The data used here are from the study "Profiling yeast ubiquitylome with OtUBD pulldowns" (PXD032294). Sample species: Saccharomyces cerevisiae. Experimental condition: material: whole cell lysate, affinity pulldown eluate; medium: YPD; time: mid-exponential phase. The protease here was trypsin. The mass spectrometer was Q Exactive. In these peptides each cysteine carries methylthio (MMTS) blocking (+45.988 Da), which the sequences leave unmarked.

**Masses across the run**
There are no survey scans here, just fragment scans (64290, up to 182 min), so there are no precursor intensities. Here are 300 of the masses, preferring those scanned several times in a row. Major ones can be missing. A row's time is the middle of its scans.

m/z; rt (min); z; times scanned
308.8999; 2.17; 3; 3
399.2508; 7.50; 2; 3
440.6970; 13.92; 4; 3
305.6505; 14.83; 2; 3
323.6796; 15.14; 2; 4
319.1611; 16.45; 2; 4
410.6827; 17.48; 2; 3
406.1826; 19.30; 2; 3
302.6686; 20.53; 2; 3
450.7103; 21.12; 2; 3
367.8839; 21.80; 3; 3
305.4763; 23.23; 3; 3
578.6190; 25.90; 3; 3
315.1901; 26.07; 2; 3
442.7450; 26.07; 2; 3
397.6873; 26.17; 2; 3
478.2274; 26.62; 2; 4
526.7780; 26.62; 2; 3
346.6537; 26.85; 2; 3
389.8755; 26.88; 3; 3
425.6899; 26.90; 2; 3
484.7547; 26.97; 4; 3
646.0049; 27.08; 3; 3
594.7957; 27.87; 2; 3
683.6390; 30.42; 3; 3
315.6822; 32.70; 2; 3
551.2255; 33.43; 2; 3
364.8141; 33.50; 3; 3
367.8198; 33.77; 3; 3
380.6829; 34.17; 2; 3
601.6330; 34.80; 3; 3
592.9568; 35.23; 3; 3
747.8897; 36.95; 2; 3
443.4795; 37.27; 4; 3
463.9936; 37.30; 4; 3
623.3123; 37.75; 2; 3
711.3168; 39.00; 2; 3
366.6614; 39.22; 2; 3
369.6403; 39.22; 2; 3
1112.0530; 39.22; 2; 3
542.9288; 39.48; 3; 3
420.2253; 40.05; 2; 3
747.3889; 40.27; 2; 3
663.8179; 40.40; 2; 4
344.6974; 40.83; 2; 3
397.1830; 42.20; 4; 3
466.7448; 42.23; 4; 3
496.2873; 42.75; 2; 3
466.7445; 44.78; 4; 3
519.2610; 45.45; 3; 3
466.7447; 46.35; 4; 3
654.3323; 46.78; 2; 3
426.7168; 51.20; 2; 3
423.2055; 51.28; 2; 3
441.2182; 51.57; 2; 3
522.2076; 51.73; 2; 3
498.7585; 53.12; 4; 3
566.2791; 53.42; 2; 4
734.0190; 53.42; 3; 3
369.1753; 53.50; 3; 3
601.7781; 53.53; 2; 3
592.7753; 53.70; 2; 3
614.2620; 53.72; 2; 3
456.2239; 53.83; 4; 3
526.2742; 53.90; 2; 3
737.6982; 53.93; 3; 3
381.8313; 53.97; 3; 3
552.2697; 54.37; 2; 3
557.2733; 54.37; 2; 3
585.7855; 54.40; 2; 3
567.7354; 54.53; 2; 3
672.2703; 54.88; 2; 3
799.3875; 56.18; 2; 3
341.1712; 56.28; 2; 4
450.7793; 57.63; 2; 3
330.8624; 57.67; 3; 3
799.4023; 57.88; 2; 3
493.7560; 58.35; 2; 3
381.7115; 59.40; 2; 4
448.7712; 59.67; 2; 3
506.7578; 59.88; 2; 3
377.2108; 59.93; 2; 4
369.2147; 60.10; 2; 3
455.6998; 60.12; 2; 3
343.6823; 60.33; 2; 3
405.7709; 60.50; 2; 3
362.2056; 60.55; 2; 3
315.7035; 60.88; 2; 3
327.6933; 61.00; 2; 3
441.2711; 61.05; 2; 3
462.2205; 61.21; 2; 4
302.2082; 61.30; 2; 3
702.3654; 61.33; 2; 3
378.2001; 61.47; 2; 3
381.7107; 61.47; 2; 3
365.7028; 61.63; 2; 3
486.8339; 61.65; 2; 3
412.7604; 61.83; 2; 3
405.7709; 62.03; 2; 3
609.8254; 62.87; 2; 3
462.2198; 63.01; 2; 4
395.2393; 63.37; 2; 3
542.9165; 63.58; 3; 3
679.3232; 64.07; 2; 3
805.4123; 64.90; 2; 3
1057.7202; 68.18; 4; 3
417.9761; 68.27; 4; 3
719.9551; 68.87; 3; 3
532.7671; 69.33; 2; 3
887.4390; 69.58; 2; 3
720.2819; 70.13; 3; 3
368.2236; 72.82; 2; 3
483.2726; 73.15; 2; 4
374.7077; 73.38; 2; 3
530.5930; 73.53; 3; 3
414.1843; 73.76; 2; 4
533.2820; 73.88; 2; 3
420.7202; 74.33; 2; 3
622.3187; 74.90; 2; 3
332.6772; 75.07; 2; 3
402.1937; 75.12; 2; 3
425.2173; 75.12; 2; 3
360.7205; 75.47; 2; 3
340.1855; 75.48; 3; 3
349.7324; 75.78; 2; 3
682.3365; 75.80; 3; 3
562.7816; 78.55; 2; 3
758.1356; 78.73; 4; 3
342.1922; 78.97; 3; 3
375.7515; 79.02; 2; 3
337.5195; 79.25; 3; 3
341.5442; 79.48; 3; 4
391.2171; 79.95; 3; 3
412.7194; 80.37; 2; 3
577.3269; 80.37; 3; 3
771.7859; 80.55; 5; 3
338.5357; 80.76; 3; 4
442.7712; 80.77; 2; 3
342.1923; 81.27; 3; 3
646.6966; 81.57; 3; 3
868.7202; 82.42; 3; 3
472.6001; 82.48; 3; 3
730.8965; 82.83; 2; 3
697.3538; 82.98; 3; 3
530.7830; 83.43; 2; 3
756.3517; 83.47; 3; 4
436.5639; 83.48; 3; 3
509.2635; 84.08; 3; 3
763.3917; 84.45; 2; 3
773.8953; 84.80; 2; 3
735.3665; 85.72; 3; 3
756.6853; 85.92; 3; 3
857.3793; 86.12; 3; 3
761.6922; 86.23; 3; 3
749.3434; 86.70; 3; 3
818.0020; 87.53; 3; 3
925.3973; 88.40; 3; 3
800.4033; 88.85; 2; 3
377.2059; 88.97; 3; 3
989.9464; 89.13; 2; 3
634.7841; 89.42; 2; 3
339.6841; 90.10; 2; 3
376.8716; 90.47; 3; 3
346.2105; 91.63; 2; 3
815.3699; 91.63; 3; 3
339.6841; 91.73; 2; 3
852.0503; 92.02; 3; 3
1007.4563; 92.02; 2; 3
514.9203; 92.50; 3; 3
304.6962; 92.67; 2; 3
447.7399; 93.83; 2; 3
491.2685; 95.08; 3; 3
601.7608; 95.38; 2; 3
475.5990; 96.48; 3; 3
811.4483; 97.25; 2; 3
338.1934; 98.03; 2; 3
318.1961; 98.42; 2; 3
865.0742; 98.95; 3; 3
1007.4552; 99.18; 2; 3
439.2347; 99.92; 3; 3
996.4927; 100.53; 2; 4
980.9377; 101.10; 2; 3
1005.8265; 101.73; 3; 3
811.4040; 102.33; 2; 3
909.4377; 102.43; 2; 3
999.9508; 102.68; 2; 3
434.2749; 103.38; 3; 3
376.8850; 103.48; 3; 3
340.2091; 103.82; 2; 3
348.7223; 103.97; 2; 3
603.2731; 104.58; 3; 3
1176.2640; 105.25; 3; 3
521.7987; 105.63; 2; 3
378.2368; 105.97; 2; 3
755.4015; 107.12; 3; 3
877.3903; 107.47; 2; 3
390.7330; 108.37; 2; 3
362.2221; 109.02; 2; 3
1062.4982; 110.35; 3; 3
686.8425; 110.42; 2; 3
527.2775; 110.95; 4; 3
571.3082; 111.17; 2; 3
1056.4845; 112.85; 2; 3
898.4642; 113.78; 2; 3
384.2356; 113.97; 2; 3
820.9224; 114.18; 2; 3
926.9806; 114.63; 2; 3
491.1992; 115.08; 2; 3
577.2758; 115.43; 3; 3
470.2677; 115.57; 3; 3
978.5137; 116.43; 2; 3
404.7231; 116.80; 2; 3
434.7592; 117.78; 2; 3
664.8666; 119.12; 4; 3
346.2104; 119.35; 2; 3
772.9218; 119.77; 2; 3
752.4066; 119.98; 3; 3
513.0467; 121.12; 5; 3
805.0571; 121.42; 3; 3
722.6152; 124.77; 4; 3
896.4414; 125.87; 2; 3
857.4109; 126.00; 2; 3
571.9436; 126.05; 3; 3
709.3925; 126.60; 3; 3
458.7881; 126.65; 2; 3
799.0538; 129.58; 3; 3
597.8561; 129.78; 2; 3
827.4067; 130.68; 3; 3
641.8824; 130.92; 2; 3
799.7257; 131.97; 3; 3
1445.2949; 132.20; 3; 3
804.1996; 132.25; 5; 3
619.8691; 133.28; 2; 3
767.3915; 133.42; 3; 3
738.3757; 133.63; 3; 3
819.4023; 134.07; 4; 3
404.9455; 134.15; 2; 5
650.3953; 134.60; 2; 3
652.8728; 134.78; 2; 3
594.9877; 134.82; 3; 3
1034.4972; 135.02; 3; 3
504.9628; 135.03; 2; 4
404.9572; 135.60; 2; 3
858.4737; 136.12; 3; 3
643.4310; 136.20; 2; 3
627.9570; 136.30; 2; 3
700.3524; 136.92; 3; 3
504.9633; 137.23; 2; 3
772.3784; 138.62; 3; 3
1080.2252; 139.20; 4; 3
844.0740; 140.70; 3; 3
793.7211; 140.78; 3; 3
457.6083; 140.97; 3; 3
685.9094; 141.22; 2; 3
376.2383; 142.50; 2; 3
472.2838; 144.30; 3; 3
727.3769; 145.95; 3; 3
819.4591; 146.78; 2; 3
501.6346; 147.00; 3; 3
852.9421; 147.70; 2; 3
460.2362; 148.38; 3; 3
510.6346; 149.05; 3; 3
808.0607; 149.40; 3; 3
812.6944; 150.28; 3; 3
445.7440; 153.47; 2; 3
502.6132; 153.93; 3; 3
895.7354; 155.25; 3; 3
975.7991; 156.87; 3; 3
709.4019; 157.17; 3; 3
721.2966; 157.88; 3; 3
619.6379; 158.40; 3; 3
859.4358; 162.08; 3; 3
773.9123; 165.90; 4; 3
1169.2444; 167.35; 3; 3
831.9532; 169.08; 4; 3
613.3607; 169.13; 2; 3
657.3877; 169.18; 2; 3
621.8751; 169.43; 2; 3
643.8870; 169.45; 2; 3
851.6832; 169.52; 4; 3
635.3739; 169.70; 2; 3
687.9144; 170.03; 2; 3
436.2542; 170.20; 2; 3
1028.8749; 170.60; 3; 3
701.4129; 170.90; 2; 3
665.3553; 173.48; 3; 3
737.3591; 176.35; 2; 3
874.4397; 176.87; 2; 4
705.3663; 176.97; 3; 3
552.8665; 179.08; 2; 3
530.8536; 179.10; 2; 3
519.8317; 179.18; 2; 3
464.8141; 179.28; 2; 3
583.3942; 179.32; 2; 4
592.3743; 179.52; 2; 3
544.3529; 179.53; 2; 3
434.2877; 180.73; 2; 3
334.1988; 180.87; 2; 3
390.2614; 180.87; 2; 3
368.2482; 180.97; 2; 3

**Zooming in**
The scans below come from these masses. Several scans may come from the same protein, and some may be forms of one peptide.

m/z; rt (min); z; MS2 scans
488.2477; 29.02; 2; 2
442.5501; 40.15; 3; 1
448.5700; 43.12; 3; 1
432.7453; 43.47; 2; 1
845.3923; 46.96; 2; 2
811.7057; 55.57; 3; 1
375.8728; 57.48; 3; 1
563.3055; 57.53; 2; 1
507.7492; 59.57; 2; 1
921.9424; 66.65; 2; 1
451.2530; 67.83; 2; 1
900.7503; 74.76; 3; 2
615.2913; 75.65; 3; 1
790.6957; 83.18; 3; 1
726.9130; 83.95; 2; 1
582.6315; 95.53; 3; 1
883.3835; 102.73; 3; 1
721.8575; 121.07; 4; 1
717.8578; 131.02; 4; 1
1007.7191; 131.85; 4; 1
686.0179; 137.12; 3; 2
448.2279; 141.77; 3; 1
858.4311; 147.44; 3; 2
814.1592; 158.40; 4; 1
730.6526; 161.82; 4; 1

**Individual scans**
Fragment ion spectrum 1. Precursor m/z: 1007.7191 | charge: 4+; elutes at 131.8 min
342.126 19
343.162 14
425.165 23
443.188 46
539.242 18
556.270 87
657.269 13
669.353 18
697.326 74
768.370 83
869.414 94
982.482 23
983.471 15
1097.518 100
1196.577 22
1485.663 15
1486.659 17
Possible identities:
1. INDNVIQSNSNSNNRVDNPEDTVDSSVDITAFYDPR via the M+3 peak - likely
Labelled peaks: y5 697.33 | y6 768.37 | y7 869.41 | y8 982.48 | y9 1097.52 | y10 1196.58 | y13 1485.66 | b3 343.16 | b5 556.27 | b6 669.35 | b5-NH3 539.24 | internal-PED 342.13 | internal-NDNV 443.19 | internal-PEDTVD 657.27 | y13 iso1 1486.66

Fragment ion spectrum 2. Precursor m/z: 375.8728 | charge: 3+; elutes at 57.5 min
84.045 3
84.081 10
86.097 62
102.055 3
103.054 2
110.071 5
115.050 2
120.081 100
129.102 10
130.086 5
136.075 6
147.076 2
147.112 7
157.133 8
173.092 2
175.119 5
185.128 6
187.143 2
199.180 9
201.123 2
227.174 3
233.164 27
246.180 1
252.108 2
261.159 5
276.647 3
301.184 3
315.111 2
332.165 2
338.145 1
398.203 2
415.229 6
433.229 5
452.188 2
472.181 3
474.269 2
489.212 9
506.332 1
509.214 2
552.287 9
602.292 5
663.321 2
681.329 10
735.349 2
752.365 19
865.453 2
Possible identities:
1. FLLAEHNGPK - confident
Labelled peaks: y1 147.11 | y3 301.18 | y4 415.23 | y5 552.29 | y5^2+ 276.65 | y6 681.33 | y7 752.37 | y8 865.45 | y8^2+ 433.23 | b2 261.16 | y1-H2O 129.10 | y1-NH3 130.09 | y4-NH3 398.20 | y6-H2O 663.32 | y6-H2O^2+ 332.17 | a2 233.16 | internal-LA-CO 157.13 | internal-LA 185.13 | internal-LL-CO 199.18 | internal-LL 227.17 | internal-HN 252.11 | internal-AEH 338.15 | internal-AEHN 452.19 | imm E-H2O 84.05 | imm K-NH3 84.08 | imm L/I 86.10 | imm E 102.06 | imm H 110.07 | imm F 120.08

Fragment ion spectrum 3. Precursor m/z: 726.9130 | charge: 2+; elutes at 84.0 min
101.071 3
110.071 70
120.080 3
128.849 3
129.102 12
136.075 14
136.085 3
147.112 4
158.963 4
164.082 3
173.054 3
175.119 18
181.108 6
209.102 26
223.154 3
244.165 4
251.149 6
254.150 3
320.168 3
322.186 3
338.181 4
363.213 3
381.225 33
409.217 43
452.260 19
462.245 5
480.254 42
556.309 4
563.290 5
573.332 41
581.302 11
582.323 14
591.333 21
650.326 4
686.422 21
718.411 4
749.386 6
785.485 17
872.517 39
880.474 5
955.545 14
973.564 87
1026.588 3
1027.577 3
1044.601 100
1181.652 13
Possible identities:
1. ASLHATSVLPSTIR - confident
Labelled peaks: y1 175.12 | y5 573.33 | y6 686.42 | y7 785.49 | y8 872.52 | y9 973.56 | y10 1044.60 | y11 1181.65 | y11^2+ 591.33 | b4 409.22 | b5 480.25 | b6 581.30 | y5-NH3 556.31 | y9-H2O 955.55 | y10-H2O 1026.59 | y10-NH3 1027.58 | y11-H2O^2+ 582.32 | b3-H2O 254.15 | b5-H2O 462.25 | b6-H2O 563.29 | b7-H2O 650.33 | b8-H2O 749.39 | a3 244.17 | a4 381.23 | a5 452.26 | internal-HA-CO 181.11 | internal-HA 209.10 | internal-LH-CO 223.15 | internal-LH 251.15 | internal-SLH-H2O 320.17 | internal-LHA 322.19 | internal-SLH 338.18 | imm H 110.07

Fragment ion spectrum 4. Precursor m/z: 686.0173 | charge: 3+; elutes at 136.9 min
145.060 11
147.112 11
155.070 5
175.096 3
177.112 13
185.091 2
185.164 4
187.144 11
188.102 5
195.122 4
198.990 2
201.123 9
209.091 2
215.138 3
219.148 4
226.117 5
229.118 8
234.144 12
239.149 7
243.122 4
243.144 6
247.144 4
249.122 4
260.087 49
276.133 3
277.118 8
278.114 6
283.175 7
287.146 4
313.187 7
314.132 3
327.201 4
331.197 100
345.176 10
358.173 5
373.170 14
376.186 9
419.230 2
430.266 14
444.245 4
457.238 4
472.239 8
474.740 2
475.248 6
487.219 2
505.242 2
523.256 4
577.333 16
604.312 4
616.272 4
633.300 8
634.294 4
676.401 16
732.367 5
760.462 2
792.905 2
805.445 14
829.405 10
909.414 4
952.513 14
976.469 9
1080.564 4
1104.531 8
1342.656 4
Possible identities:
1. SGDLVNKDFQFEVFVPSK - confident
Labelled peaks: y1 147.11 | y2 234.14 | y3 331.20 | y4 430.27 | y5 577.33 | y6 676.40 | y7 805.45 | y8 952.51 | y9 1080.56 | y11 1342.66 | y13^2+ 792.91 | b2 145.06 | b3 260.09 | b4 373.17 | b5 472.24 | b8 829.41 | b9 976.47 | b10 1104.53 | y3-H2O 313.19 | a4 345.18 | a5 444.25 | internal-PS 185.09 | internal-DL-CO 201.12 | internal-VF-CO 219.15 | internal-DL 229.12 | internal-NK 243.14 | internal-VF 247.14 | internal-FE-CO 249.12 | internal-FQ 276.13 | internal-FE 277.12 | internal-LVN 327.20 | internal-NKD 358.17 | internal-FEV 376.19 | internal-VNKD 457.24 | internal-NKDF 505.24 | internal-FEVF 523.26

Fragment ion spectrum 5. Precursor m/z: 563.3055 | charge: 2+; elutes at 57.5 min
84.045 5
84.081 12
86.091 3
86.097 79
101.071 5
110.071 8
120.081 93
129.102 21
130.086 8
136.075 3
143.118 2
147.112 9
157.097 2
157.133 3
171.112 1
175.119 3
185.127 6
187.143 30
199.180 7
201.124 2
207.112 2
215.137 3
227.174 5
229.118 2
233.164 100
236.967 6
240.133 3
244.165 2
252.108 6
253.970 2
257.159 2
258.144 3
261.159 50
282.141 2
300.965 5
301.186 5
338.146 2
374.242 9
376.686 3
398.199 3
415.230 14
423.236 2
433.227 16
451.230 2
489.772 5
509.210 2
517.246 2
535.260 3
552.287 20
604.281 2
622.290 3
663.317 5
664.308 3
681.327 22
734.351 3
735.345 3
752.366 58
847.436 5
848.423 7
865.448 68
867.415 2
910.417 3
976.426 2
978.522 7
Same neutral mass as scan 2, at another charge and at about the same time. Shared peaks include scan 2's y1, y3, y4, y5, y6, y7, y8 and y8^2+.
Possible identities:
1. FLLAEHNGPK - confident
Labelled peaks: y1 147.11 | y2 244.17 | y3 301.19 | y4 415.23 | y5 552.29 | y6 681.33 | y7 752.37 | y7^2+ 376.69 | y8 865.45 | y8^2+ 433.23 | y9^2+ 489.77 | b2 261.16 | b3 374.24 | y1-H2O 129.10 | y1-NH3 130.09 | y4-NH3 398.20 | y5-NH3 535.26 | y6-H2O 663.32 | y6-NH3 664.31 | y7-H2O 734.35 | y7-NH3 735.35 | y8-H2O 847.44 | y8-NH3 848.42 | a2 233.16 | internal-LA-CO 157.13 | internal-LA 185.13 | internal-LL-CO 199.18 | internal-LL 227.17 | internal-HN 252.11 | internal-AEH 338.15 | internal-LAEH 451.23 | imm E-H2O 84.05 | imm K-NH3 84.08 | imm L/I 86.10 | imm H 110.07 | imm F 120.08

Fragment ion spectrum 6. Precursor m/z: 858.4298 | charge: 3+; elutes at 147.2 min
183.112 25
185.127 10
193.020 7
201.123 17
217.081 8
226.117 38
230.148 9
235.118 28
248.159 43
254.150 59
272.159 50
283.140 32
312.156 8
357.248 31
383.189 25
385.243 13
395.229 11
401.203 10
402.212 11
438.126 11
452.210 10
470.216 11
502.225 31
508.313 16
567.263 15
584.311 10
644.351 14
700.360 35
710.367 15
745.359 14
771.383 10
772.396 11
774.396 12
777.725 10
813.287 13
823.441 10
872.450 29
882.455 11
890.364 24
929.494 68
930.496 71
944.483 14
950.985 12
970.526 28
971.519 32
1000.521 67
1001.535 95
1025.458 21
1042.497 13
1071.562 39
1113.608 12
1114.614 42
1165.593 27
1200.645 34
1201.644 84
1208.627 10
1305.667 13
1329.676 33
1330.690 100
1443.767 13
Possible identities:
1. GSVPANFHGNSLSPHTFISDLFTK - confident
Labelled peaks: y2 248.16 | y3 395.23 | y4 508.31 | y6 710.37 | y7 823.44 | y8 970.53 | y9 1071.56 | y10 1208.63 | y11 1305.67 | y16^2+ 882.46 | y17^2+ 950.99 | y21^2+ 1165.59 | y2-H2O 230.15 | y11-H2O^2+ 644.35 | b3-H2O 226.12

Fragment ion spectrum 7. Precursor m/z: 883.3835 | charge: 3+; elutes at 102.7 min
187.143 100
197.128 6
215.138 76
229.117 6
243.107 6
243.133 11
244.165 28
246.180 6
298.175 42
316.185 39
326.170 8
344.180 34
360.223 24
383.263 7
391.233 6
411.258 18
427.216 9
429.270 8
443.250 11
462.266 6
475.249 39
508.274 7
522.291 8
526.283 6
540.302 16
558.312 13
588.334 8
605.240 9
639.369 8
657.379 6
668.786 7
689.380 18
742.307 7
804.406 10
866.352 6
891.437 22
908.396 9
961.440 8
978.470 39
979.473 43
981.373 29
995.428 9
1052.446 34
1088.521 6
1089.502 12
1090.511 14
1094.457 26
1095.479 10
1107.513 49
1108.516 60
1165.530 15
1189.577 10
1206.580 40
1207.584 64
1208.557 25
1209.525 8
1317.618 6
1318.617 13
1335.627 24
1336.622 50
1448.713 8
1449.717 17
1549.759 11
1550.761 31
Possible identities:
1. [-17.0265]-QNNQHFNDINQM[+15.9949]LGSSDEDAFPK - probable
Labelled peaks: y2 244.17 | y3 391.23 | y4 462.27 | y8 908.40 | y9 995.43 | y10 1052.45 | y11 1165.53 | b5 605.24 | b7 866.35 | b8 981.37 | b9 1094.46 | b11^2+ 668.79 | b12^2+ 742.31

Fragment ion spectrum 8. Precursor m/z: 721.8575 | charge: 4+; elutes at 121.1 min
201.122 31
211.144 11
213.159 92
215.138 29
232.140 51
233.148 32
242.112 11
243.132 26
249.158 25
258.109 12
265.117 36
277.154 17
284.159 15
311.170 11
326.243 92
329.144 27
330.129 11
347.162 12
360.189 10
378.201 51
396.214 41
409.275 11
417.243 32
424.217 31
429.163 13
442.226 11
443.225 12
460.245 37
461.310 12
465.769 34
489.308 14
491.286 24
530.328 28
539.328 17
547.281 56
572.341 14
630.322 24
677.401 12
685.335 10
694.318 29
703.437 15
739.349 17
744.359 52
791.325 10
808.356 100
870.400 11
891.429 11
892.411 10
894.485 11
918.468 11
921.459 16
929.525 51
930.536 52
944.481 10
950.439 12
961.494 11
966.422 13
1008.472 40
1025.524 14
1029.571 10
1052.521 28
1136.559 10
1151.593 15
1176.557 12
Possible identities:
1. LSTSAPSENVNSHTPILQSLNM[+15.9949]SLDGR - probable
Labelled peaks: y2 232.14 | y3 347.16 | y5 547.28 | y6 694.32 | y7 808.36 | y8 921.46 | y9 1008.47 | b2 201.12 | b5 460.25 | y4-NH3 443.23 | y6-CH4SO 630.32 | y7-CH4SO 744.36 | y7-NH3 791.33 | y9-CH4SO 944.48 | b3-H2O 284.16 | b5-H2O 442.23

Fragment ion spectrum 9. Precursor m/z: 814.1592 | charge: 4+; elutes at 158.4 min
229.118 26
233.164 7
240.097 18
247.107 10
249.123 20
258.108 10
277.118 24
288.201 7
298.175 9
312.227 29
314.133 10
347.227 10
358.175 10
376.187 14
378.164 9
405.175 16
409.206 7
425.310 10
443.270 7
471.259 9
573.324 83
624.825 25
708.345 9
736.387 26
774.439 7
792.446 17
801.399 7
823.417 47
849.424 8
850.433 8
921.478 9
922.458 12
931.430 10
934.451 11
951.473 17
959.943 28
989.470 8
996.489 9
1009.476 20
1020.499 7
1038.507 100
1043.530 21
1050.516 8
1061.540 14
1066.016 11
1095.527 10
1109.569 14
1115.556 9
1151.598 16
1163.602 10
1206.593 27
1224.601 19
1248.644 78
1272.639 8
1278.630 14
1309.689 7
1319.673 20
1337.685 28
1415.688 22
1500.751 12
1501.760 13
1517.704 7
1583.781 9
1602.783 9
Possible identities:
1. EVFIFRPGDYIYTFEQPISQSYPESIK - confident
Labelled peaks: y3 347.23 | y5 573.32 | y6 736.39 | y7 823.42 | y8 951.47 | y9 1038.51 | y10 1151.60 | y11 1248.64 | y11^2+ 624.83 | y23^3+ 922.46 | b2 229.12 | b3 376.19 | b6 792.45 | b9 1061.54 | b10 1224.60 | b11 1337.69 | b12 1500.75 | b13^2+ 801.40 | y8-NH3 934.45 | y9-H2O 1020.50 | b3-H2O 358.18 | b4-H2O 471.26 | b9-H2O 1043.53 | b10-H2O 1206.59 | b11-H2O 1319.67 | b13-H2O 1583.78 | a11 1309.69 | internal-EQ-H2O 240.10 | internal-TF 249.12 | internal-EQ 258.11 | internal-FE 277.12 | internal-PIS 298.18 | internal-PES 314.13 | internal-TFE 378.16 | internal-FEQ 405.18 | b12 iso1 1501.76

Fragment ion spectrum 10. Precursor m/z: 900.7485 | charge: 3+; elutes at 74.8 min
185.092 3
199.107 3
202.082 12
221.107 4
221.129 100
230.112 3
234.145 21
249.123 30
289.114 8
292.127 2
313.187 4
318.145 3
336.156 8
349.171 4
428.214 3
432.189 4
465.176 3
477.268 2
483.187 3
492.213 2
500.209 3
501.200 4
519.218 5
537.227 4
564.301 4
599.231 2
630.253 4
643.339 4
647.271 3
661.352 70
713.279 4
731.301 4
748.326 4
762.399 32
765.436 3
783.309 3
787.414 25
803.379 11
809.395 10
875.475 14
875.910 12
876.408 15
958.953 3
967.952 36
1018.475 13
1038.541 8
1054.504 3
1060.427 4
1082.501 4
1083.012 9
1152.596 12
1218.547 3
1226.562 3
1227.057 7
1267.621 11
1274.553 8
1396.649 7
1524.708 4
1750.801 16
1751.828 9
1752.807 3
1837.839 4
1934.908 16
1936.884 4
Possible identities:
1. TFSNSGATPSPEQEDNYLTPSKDSK - confident
Labelled peaks: y2 234.15 | y3 349.17 | y4 477.27 | y5 564.30 | y6 661.35 | y7 762.40 | y8 875.48 | y9 1038.54 | y10 1152.60 | y11 1267.62 | y12 1396.65 | y13 1524.71 | y15 1750.80 | y15^2+ 875.91 | y16 1837.84 | y17 1934.91 | y17^2+ 967.95 | y18^2+ 1018.48 | y20^2+ 1082.50 | y23^2+ 1226.56 | b2 249.12 | b3 336.16 | b5 537.23 | y6-H2O 643.34 | y17-H2O^2+ 958.95 | b3-H2O 318.15 | b4-H2O 432.19 | b5-H2O 519.22 | b7-H2O 647.27 | b8-H2O 748.33 | a2 221.13 | internal-PS 185.09 | internal-TP 199.11 | internal-SN 202.08 | internal-GAT 230.11 | internal-SNS 289.11 | internal-PSK 313.19 | internal-PSKD 428.21 | internal-PEQED 599.23 | y15^2+ iso1 876.41 | y20^2+ iso1 1083.01 | y23^2+ iso1 1227.06

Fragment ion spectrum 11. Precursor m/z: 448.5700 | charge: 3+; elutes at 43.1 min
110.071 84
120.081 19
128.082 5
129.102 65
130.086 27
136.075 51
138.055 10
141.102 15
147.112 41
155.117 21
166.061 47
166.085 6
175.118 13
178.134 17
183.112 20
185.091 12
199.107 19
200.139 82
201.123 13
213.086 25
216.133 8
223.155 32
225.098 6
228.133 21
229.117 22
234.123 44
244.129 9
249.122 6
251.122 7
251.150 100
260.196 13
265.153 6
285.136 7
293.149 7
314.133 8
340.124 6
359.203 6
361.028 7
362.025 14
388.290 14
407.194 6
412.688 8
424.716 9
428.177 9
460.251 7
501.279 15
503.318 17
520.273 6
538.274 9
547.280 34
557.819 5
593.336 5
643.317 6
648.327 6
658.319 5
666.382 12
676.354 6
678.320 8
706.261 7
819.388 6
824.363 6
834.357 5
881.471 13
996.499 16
Possible identities:
1. LHPDTNYDKIK - confident
Labelled peaks: y1 147.11 | y2 260.20 | y3 388.29 | y4 503.32 | y5 666.38 | y7 881.47 | y8 996.50 | y9^2+ 547.28 | b2 251.15 | b6 678.32 | y1-H2O 129.10 | y1-NH3 130.09 | y9-H2O^2+ 538.27 | b7-NH3 824.36 | a2 223.16 | internal-PD-CO 185.09 | internal-PD 213.09 | internal-DK-CO 216.13 | internal-DK 244.13 | internal-PDT 314.13 | internal-YDK 407.19 | internal-PDTN 428.18 | internal-YDKI 520.27 | imm H 110.07 | imm Y 136.08

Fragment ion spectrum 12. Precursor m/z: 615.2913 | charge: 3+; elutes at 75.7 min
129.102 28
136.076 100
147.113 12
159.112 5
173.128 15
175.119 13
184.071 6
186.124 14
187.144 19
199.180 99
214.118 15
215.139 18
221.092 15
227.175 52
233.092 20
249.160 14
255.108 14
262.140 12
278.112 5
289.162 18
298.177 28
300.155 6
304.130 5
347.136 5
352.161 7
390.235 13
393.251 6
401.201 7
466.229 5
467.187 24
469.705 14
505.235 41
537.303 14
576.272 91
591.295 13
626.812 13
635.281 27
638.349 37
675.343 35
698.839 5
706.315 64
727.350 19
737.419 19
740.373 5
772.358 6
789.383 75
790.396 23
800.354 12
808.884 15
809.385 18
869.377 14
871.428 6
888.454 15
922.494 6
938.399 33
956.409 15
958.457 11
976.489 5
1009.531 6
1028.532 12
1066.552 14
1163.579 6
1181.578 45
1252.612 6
Possible identities:
1. N[+0.9840]HVDPAAYSVNVASENR - confident
Labelled peaks: y1 175.12 | y2 289.16 | y4 505.24 | y5 576.27 | y6 675.34 | y7 789.38 | y8 888.45 | b3 352.16 | b4 467.19 | b6 635.28 | b7 706.32 | b8 869.38 | b9 956.41 | y7-NH3 772.36 | y8-NH3 871.43 | y9-NH3 958.46 | b9-H2O 938.40 | b9-H2O^2+ 469.71 | internal-VN-CO 186.12 | internal-VN 214.12 | imm Y 136.08

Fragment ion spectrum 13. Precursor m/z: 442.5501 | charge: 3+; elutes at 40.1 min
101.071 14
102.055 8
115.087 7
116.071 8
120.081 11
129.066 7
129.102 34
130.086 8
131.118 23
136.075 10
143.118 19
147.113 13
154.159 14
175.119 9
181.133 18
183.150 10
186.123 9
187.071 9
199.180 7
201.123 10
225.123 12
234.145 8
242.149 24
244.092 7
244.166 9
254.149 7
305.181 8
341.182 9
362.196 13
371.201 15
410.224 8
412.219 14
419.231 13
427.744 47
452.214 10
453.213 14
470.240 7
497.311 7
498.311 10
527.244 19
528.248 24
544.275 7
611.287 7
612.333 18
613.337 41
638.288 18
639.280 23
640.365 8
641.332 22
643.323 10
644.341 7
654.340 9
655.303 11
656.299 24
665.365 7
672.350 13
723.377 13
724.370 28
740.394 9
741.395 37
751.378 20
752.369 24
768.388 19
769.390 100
Possible identities:
1. KN[+0.9840]DQSSNVFASK - possible
2. KNDQ[+0.9840]SSNVFASK - unlikely
Labelled peaks under the best match: y1 147.11 | y2 234.15 | y3 305.18 | y6 665.37 | y1-H2O 129.10 | y1-NH3 130.09 | imm Q 101.07 | imm F 120.08

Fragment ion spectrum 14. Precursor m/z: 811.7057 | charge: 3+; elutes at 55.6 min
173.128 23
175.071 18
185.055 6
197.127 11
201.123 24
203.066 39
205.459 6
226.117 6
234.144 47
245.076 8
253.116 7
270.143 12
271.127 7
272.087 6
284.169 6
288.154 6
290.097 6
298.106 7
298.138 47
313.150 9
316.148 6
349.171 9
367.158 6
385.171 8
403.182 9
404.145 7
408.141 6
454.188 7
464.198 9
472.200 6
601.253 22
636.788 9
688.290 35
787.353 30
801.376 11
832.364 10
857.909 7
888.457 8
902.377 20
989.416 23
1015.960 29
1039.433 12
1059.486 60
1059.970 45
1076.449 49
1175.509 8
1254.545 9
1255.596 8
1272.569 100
Possible identities:
1. N[+0.9840]SLSSDNLSNKPVSSDVSHDDSK - confident
Labelled peaks: y2 234.14 | y3 349.17 | y4 464.20 | y5 601.25 | y6 688.29 | y7 787.35 | y8 902.38 | y9 989.42 | y10 1076.45 | y11 1175.51 | y12 1272.57 | y12^2+ 636.79 | y15^2+ 801.38 | y16^2+ 857.91 | y19^2+ 1015.96 | y20^2+ 1059.49 | b2 203.07 | b3 316.15 | b4 403.18 | b8 832.36 | y12-H2O 1254.55 | b2-H2O 185.06 | b3-H2O 298.14 | b4-H2O 385.17 | b5-H2O 472.20 | a2 175.07 | a3 288.15 | internal-SL-CO 173.13 | internal-PV 197.13 | internal-SL 201.12 | internal-SSD-H2O 272.09 | internal-SSD 290.10

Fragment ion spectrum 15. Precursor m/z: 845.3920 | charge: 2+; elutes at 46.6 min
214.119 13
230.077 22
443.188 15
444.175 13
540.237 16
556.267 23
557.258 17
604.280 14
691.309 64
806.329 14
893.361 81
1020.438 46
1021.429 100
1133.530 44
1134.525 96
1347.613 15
Possible identities:
1. INDNVIQSN[+0.9840]SNSNNR - confident
Labelled peaks: y5 604.28 | y6 691.31 | y7 806.33 | y8 893.36 | y9 1021.43 | y10 1134.53 | y12 1347.61 | b5 556.27 | internal-NV 214.12 | internal-ND 230.08 | internal-NDNV 443.19

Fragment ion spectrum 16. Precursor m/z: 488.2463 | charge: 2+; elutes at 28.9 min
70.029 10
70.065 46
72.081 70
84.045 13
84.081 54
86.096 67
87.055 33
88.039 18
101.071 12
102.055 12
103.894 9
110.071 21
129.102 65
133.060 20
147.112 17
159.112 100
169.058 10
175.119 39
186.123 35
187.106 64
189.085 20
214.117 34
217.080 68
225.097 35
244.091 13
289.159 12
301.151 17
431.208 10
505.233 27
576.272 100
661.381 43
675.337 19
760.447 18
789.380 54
Relative to scan 12, the neutral mass is about 868.37 Da lighter. Recurring here: scan 12's y1, y2, y4, y5, y6 and y7.
Possible identities:
1. SVNVASENR - confident
Labelled peaks: y1 175.12 | y2 289.16 | y4 505.23 | y5 576.27 | y6 675.34 | y7 789.38 | b2 187.11 | b3 301.15 | a2 159.11 | internal-VN-CO 186.12 | internal-SE-CO 189.09 | internal-VN 214.12 | internal-SE 217.08 | internal-EN 244.09 | imm V 72.08 | imm E-H2O 84.05 | imm N 87.06 | imm E 102.06

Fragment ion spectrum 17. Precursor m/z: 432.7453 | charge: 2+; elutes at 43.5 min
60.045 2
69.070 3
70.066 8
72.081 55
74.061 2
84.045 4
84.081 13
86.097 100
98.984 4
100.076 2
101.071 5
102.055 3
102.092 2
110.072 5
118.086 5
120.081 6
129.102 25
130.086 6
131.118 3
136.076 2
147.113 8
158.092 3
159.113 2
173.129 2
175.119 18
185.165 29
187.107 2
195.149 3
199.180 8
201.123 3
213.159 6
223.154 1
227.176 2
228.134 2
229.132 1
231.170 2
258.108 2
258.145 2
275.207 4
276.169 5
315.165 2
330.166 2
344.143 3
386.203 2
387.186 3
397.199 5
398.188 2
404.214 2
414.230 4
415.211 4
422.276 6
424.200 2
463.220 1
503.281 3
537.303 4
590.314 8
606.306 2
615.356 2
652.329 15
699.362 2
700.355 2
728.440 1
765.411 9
Possible identities:
1. VLDDFKK - confident
Labelled peaks: y1 147.11 | y2 275.21 | y3 422.28 | y4 537.30 | y5 652.33 | y6 765.41 | b2 213.16 | y1-H2O 129.10 | y1-NH3 130.09 | b2-H2O 195.15 | a2 185.17 | internal-FK 276.17 | internal-LDD 344.14 | imm V 72.08 | imm K-NH3 84.08 | imm L/I 86.10 | imm F 120.08

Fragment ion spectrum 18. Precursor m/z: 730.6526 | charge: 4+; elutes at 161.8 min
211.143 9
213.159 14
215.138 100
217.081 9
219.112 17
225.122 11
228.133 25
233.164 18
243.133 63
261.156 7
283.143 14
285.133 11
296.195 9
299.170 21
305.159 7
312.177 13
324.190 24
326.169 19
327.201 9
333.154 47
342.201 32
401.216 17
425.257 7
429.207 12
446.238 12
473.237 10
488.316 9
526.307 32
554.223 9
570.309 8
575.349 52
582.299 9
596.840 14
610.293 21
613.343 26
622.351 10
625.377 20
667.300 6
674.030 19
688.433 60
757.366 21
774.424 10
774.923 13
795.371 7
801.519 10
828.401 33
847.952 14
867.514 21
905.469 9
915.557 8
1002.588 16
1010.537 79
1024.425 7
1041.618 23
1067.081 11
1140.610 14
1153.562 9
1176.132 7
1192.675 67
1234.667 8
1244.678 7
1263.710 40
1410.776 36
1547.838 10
Possible identities:
1. EIVLNAFLPIDFHFAPLDK[+114.0429]VTLHR - probable
Labelled peaks: y2 312.18 | y3 425.26 | y4 526.31 | y5 625.38 | y6 867.51 | y9 1192.68 | y9^2+ 596.84 | y10 1263.71 | y11 1410.78 | y12 1547.84 | y12^2+ 774.42 | y13^2+ 847.95 | y14^2+ 905.47 | y16^2+ 1010.54 | y16^3+ 674.03 | y17^2+ 1067.08 | y18^2+ 1140.61 | y19^2+ 1176.13 | b2 243.13 | b3 342.20 | b2-H2O 225.12 | b3-H2O 324.19 | b6-H2O 622.35 | a2 215.14 | internal-LP 211.14 | internal-IV 213.16 | internal-AF 219.11 | internal-LN 228.13 | internal-FL-CO 233.16 | internal-FL 261.16 | internal-FH 285.13 | internal-LNA 299.17 | internal-PID 326.17 | internal-VLN 327.20 | internal-NAF 333.15 | internal-LNAF 446.24 | internal-PIDF 473.24 | internal-PIDFH 610.29 | internal-PIDFHF 757.37 | y12^2+ iso1 774.92

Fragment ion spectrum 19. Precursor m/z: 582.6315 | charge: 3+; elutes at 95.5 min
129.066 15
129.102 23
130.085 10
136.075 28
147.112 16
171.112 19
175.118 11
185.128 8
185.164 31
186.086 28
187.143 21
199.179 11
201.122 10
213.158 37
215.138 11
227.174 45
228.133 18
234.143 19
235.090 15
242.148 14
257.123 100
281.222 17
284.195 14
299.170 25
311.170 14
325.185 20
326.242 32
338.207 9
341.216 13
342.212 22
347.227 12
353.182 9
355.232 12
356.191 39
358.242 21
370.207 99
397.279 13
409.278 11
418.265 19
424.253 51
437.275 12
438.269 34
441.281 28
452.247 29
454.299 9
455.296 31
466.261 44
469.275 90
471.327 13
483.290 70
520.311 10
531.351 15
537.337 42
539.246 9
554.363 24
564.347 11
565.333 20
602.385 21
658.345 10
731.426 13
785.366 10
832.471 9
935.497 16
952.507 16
Possible identities:
1. LPSDGSVEETEAIAISK - probable
Labelled peaks: y1 147.11 | y2 234.14 | y3 347.23 | y4 418.27 | y5 531.35 | y6 602.39 | y7 731.43 | y8 832.47 | b8 785.37 | y1-H2O 129.10 | y1-NH3 130.09 | y4-NH3^2+ 201.12 | y13-H2O^2+ 658.35 | b6-H2O 539.25

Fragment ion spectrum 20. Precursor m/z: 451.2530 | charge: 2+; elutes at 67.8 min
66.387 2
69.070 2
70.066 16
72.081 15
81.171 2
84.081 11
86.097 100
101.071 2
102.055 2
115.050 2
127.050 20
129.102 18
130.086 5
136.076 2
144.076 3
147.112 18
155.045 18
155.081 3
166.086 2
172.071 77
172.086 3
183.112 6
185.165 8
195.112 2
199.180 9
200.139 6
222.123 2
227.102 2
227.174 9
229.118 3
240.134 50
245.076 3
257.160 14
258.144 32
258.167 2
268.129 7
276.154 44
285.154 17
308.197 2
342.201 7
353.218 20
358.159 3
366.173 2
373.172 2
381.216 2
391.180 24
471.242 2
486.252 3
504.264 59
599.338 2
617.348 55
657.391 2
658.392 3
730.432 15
Possible identities:
1. GNILLDEK - confident
Labelled peaks: y1 147.11 | y2 276.15 | y3 391.18 | y4 504.26 | y5 617.35 | y6 730.43 | b2 172.07 | b3 285.15 | y1-H2O 129.10 | y1-NH3 130.09 | y2-H2O 258.14 | y3-H2O 373.17 | y4-H2O 486.25 | y5-H2O 599.34 | b2-NH3 155.05 | b3-NH3 268.13 | a2 144.08 | a3 257.16 | internal-IL-CO 199.18 | internal-IL 227.17 | internal-LD 229.12 | internal-DE 245.08 | internal-LLD 342.20 | internal-LDE 358.16 | internal-LLDE 471.24 | imm K-NH3 84.08 | imm L/I 86.10 | imm E 102.06

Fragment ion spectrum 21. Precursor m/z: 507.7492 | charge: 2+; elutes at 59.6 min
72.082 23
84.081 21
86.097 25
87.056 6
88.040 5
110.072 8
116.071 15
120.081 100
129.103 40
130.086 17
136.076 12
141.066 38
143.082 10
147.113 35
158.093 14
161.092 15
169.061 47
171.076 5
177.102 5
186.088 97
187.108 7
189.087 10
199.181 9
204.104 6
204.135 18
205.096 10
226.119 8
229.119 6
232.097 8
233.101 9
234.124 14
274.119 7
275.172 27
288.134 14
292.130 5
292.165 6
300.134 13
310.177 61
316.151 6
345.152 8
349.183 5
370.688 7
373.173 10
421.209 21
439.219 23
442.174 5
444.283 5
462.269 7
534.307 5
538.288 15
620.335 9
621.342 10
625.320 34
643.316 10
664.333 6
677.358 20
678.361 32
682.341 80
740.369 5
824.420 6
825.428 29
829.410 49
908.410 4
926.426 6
Possible identities:
1. ANFGSVEYK - confident
Labelled peaks: y1 147.11 | y2 310.18 | y3 439.22 | y4 538.29 | y5 625.32 | y6 682.34 | y7 829.41 | b2 186.09 | y1-H2O 129.10 | y1-NH3 130.09 | y2-H2O 292.17 | y3-H2O 421.21 | y6-H2O 664.33 | y8-NH3 926.43 | b2-NH3 169.06 | a2 158.09 | internal-FG-CO 177.10 | internal-SV 187.11 | internal-FG 205.10 | internal-VE 229.12 | internal-FGS-H2O 274.12 | internal-FGS 292.13 | internal-SVE 316.15 | internal-GSVE 373.17 | imm V 72.08 | imm K-NH3 84.08 | imm N 87.06 | imm F 120.08 | imm Y 136.08
Likely co-fragmented peptide: STFGSALSSR [z=2] - b2 189.09 | y3 349.18 | y4 462.27 | y6 620.34 | y7 677.36

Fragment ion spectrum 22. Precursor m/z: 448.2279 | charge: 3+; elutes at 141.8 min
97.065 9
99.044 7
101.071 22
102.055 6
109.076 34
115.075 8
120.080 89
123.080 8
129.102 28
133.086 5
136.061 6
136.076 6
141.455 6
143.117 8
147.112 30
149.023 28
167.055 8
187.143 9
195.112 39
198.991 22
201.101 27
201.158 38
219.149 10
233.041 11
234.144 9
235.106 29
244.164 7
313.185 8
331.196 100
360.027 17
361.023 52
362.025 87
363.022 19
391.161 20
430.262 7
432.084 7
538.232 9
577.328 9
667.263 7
Relative to scan 4, the neutral mass is about 713.37 Da lighter. Shared peaks include scan 4's y1, y2, y3, y4 and y5. Moved by the same mass: scan 4's b10 to 391.16 (b3 here).
Possible identities:
1. DFQFEVFVPSK - confident
Labelled peaks: y1 147.11 | y2 234.14 | y3 331.20 | y4 430.26 | y5 577.33 | b3 391.16 | b4 538.23 | b5 667.26 | y1-H2O 129.10 | y3-H2O 313.19 | a2 235.11 | imm Q 101.07 | imm E 102.06 | imm F 120.08

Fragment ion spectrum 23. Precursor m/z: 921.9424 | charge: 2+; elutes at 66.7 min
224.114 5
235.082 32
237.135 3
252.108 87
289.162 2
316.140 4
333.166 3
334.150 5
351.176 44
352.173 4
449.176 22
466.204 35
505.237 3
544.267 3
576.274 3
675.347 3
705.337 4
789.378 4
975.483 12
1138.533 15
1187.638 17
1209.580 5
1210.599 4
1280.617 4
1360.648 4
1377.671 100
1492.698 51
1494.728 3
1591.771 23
Against scan 12, the neutral mass is about 0.98 Da lighter. Recurring here: that scan's y2, y4, y5, y6 and y7. Shifted by that mass: scan 12's b3 to 351.18, b4 to 466.20, b7 to 705.34.
Possible identities:
1. NHVDPAAYSVNVASENR - confident
Labelled peaks: y2 289.16 | y4 505.24 | y5 576.27 | y6 675.35 | y7 789.38 | y9 975.48 | y10 1138.53 | y11 1209.58 | y12 1280.62 | y13 1377.67 | y14 1492.70 | y15 1591.77 | b2 252.11 | b3 351.18 | b4 466.20 | b7 705.34 | y13-NH3 1360.65 | b2-NH3 235.08 | b3-H2O 333.17 | b3-NH3 334.15 | b4-NH3 449.18 | a2 224.11 | internal-HV 237.14

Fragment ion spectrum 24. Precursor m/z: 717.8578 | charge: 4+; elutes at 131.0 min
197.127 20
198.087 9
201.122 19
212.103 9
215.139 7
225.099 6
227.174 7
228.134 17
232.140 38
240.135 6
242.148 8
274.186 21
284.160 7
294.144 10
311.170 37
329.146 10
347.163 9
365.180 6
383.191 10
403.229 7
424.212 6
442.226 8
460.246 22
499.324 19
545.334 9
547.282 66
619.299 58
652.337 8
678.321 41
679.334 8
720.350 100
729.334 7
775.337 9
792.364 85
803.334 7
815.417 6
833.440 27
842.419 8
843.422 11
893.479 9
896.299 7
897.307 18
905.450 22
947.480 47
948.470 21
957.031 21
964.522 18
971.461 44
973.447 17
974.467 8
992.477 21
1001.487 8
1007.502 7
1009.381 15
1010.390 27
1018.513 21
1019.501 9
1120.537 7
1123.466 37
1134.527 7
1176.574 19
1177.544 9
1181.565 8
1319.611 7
Compared with scan 8, this peptide measures about 16.00 Da lighter. Recurring here: scan 8's b2, y2, y3 and y5. Shifted by that mass: scan 8's y6 to 678.32, y7 to 792.36, y8 to 905.45, y9 to 992.48.
Possible identities:
1. LSTSAPSENVNSHTPILQSLNMSLDGR - probable
Labelled peaks: y2 232.14 | y3 347.16 | y5 547.28 | y6 678.32 | y7 792.36 | y8 905.45 | y9 992.48 | y10 1120.54 | b2 201.12 | y7-NH3 775.34 | y9-H2O 974.47 | b3-H2O 284.16 | b5-H2O 442.23
Likely co-fragmented peptide: YMHSPLLEYANLTSEEVR [z=3] - y2 274.19 | y3 403.23 | y5 619.30 | y6 720.35 | b6 729.33 | b7 842.42 | y8 947.48 | b8 971.46 | y9 1018.51 | b9 1134.53 | b11 1319.61

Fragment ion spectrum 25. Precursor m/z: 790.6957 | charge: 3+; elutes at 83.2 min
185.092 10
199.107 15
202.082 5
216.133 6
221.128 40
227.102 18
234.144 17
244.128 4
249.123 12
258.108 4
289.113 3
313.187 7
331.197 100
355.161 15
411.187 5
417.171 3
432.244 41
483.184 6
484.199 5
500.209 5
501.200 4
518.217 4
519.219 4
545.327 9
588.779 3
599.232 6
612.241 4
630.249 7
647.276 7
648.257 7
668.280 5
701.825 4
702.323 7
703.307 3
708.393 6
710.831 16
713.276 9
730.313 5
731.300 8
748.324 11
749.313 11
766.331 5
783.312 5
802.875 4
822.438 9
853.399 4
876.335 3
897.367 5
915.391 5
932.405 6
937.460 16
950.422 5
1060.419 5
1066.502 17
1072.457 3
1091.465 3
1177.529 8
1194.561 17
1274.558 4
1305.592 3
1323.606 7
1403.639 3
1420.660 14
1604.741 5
Relative to scan 10, the neutral mass is about 330.16 Da lighter. Shared peaks include that scan's b2 and y2. Moved by the same mass: scan 10's y6 to 331.20 (y3 here), y7 to 432.24 (y4 here), y8 to 545.33 (y5 here), y9 to 708.39 (y6 here), y10 to 822.44 (y7 here).
Possible identities:
1. TFSNSGATPSPEQEDNYLTPSK - confident
Labelled peaks: y2 234.14 | y3 331.20 | y4 432.24 | y5 545.33 | y6 708.39 | y7 822.44 | y8 937.46 | y9 1066.50 | y10 1194.56 | y11 1323.61 | y12 1420.66 | y12^2+ 710.83 | y14 1604.74 | y14^2+ 802.88 | y15^2+ 853.40 | b2 249.12 | b8 766.33 | b10 950.42 | y2-H2O 216.13 | y3-H2O 313.19 | y10-NH3 1177.53 | y10-H2O^2+ 588.78 | y11-H2O 1305.59 | y12-NH3 1403.64 | y12-H2O^2+ 701.83 | y12-NH3^2+ 702.32 | b5-H2O 519.22 | b7-H2O 647.28 | b7-NH3 648.26 | b8-H2O 748.32 | b8-NH3 749.31 | b10-H2O 932.41 | a2 221.13 | internal-PS 185.09 | internal-TP 199.11 | internal-SN 202.08 | internal-PE 227.10 | internal-EQ 258.11 | internal-SNS 289.11 | internal-PEQ 355.16 | internal-PSPE 411.19 | internal-PEQE 484.20 | internal-PEQED 599.23 | internal-PEQEDN 713.28

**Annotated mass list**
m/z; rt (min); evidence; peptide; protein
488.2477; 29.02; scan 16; SVNVASENR; ALY1
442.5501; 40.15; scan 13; KN[+0.9840]DQSSNVFASK (only a guess); ALY1, if the peptide is right
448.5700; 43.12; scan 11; LHPDTNYDKIK; ALY1
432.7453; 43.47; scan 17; VLDDFKK; ALY1
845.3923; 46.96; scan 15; INDNVIQSN[+0.9840]SNSNNR; ALY1
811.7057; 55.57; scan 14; N[+0.9840]SLSSDNLSNKPVSSDVSHDDSK; ALY1
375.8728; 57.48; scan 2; FLLAEHNGPK; ALY1
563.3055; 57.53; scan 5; FLLAEHNGPK; ALY1
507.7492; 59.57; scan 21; ANFGSVEYK; ALY1
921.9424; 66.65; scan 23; NHVDPAAYSVNVASENR; ALY1
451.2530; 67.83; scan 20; GNILLDEK; ALY1
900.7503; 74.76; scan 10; TFSNSGATPSPEQEDNYLTPSKDSK; ALY1
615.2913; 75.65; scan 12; N[+0.9840]HVDPAAYSVNVASENR; ALY1
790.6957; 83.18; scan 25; TFSNSGATPSPEQEDNYLTPSK; ALY1
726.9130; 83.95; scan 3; ASLHATSVLPSTIR; ALY1
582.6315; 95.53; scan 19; LPSDGSVEETEAIAISK; ALY1
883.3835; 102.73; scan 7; [-17.0265]-QNNQHFNDINQM[+15.9949]LGSSDEDAFPK; ALY1
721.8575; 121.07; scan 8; LSTSAPSENVNSHTPILQSLNM[+15.9949]SLDGR; ALY1
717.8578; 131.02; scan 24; LSTSAPSENVNSHTPILQSLNMSLDGR; ALY1
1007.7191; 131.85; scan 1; INDNVIQSNSNSNNRVDNPEDTVDSSVDITAFYDPR via the M+3 peak (uncertain); ALY1, if the peptide is right
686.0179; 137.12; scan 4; SGDLVNKDFQFEVFVPSK; ALY1
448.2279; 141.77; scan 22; DFQFEVFVPSK; ALY1
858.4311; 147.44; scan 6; GSVPANFHGNSLSPHTFISDLFTK; ALY1
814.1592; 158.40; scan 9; EVFIFRPGDYIYTFEQPISQSYPESIK; ALY1
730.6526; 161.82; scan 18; EIVLNAFLPIDFHFAPLDK[+114.0429]VTLHR; ALY1

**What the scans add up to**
- Scans 2, 3, 4, 5, 6, 7, 8, 9, 10, 11, 12, 14, 15, 16, 17, 18, 19, 20, 21, 22, 23, 24 and 25: 20 peptides of Arrestin-related trafficking adapter 6 (ALY1, P36117). These scans cover residues 181-203, 219-303, 329-345, 361-384, 415-424, 441-466, 473-483, 754-780, 785-821, 836-850 and 885-908 of its 915 residues. Scans 1 and 13 may belong here too.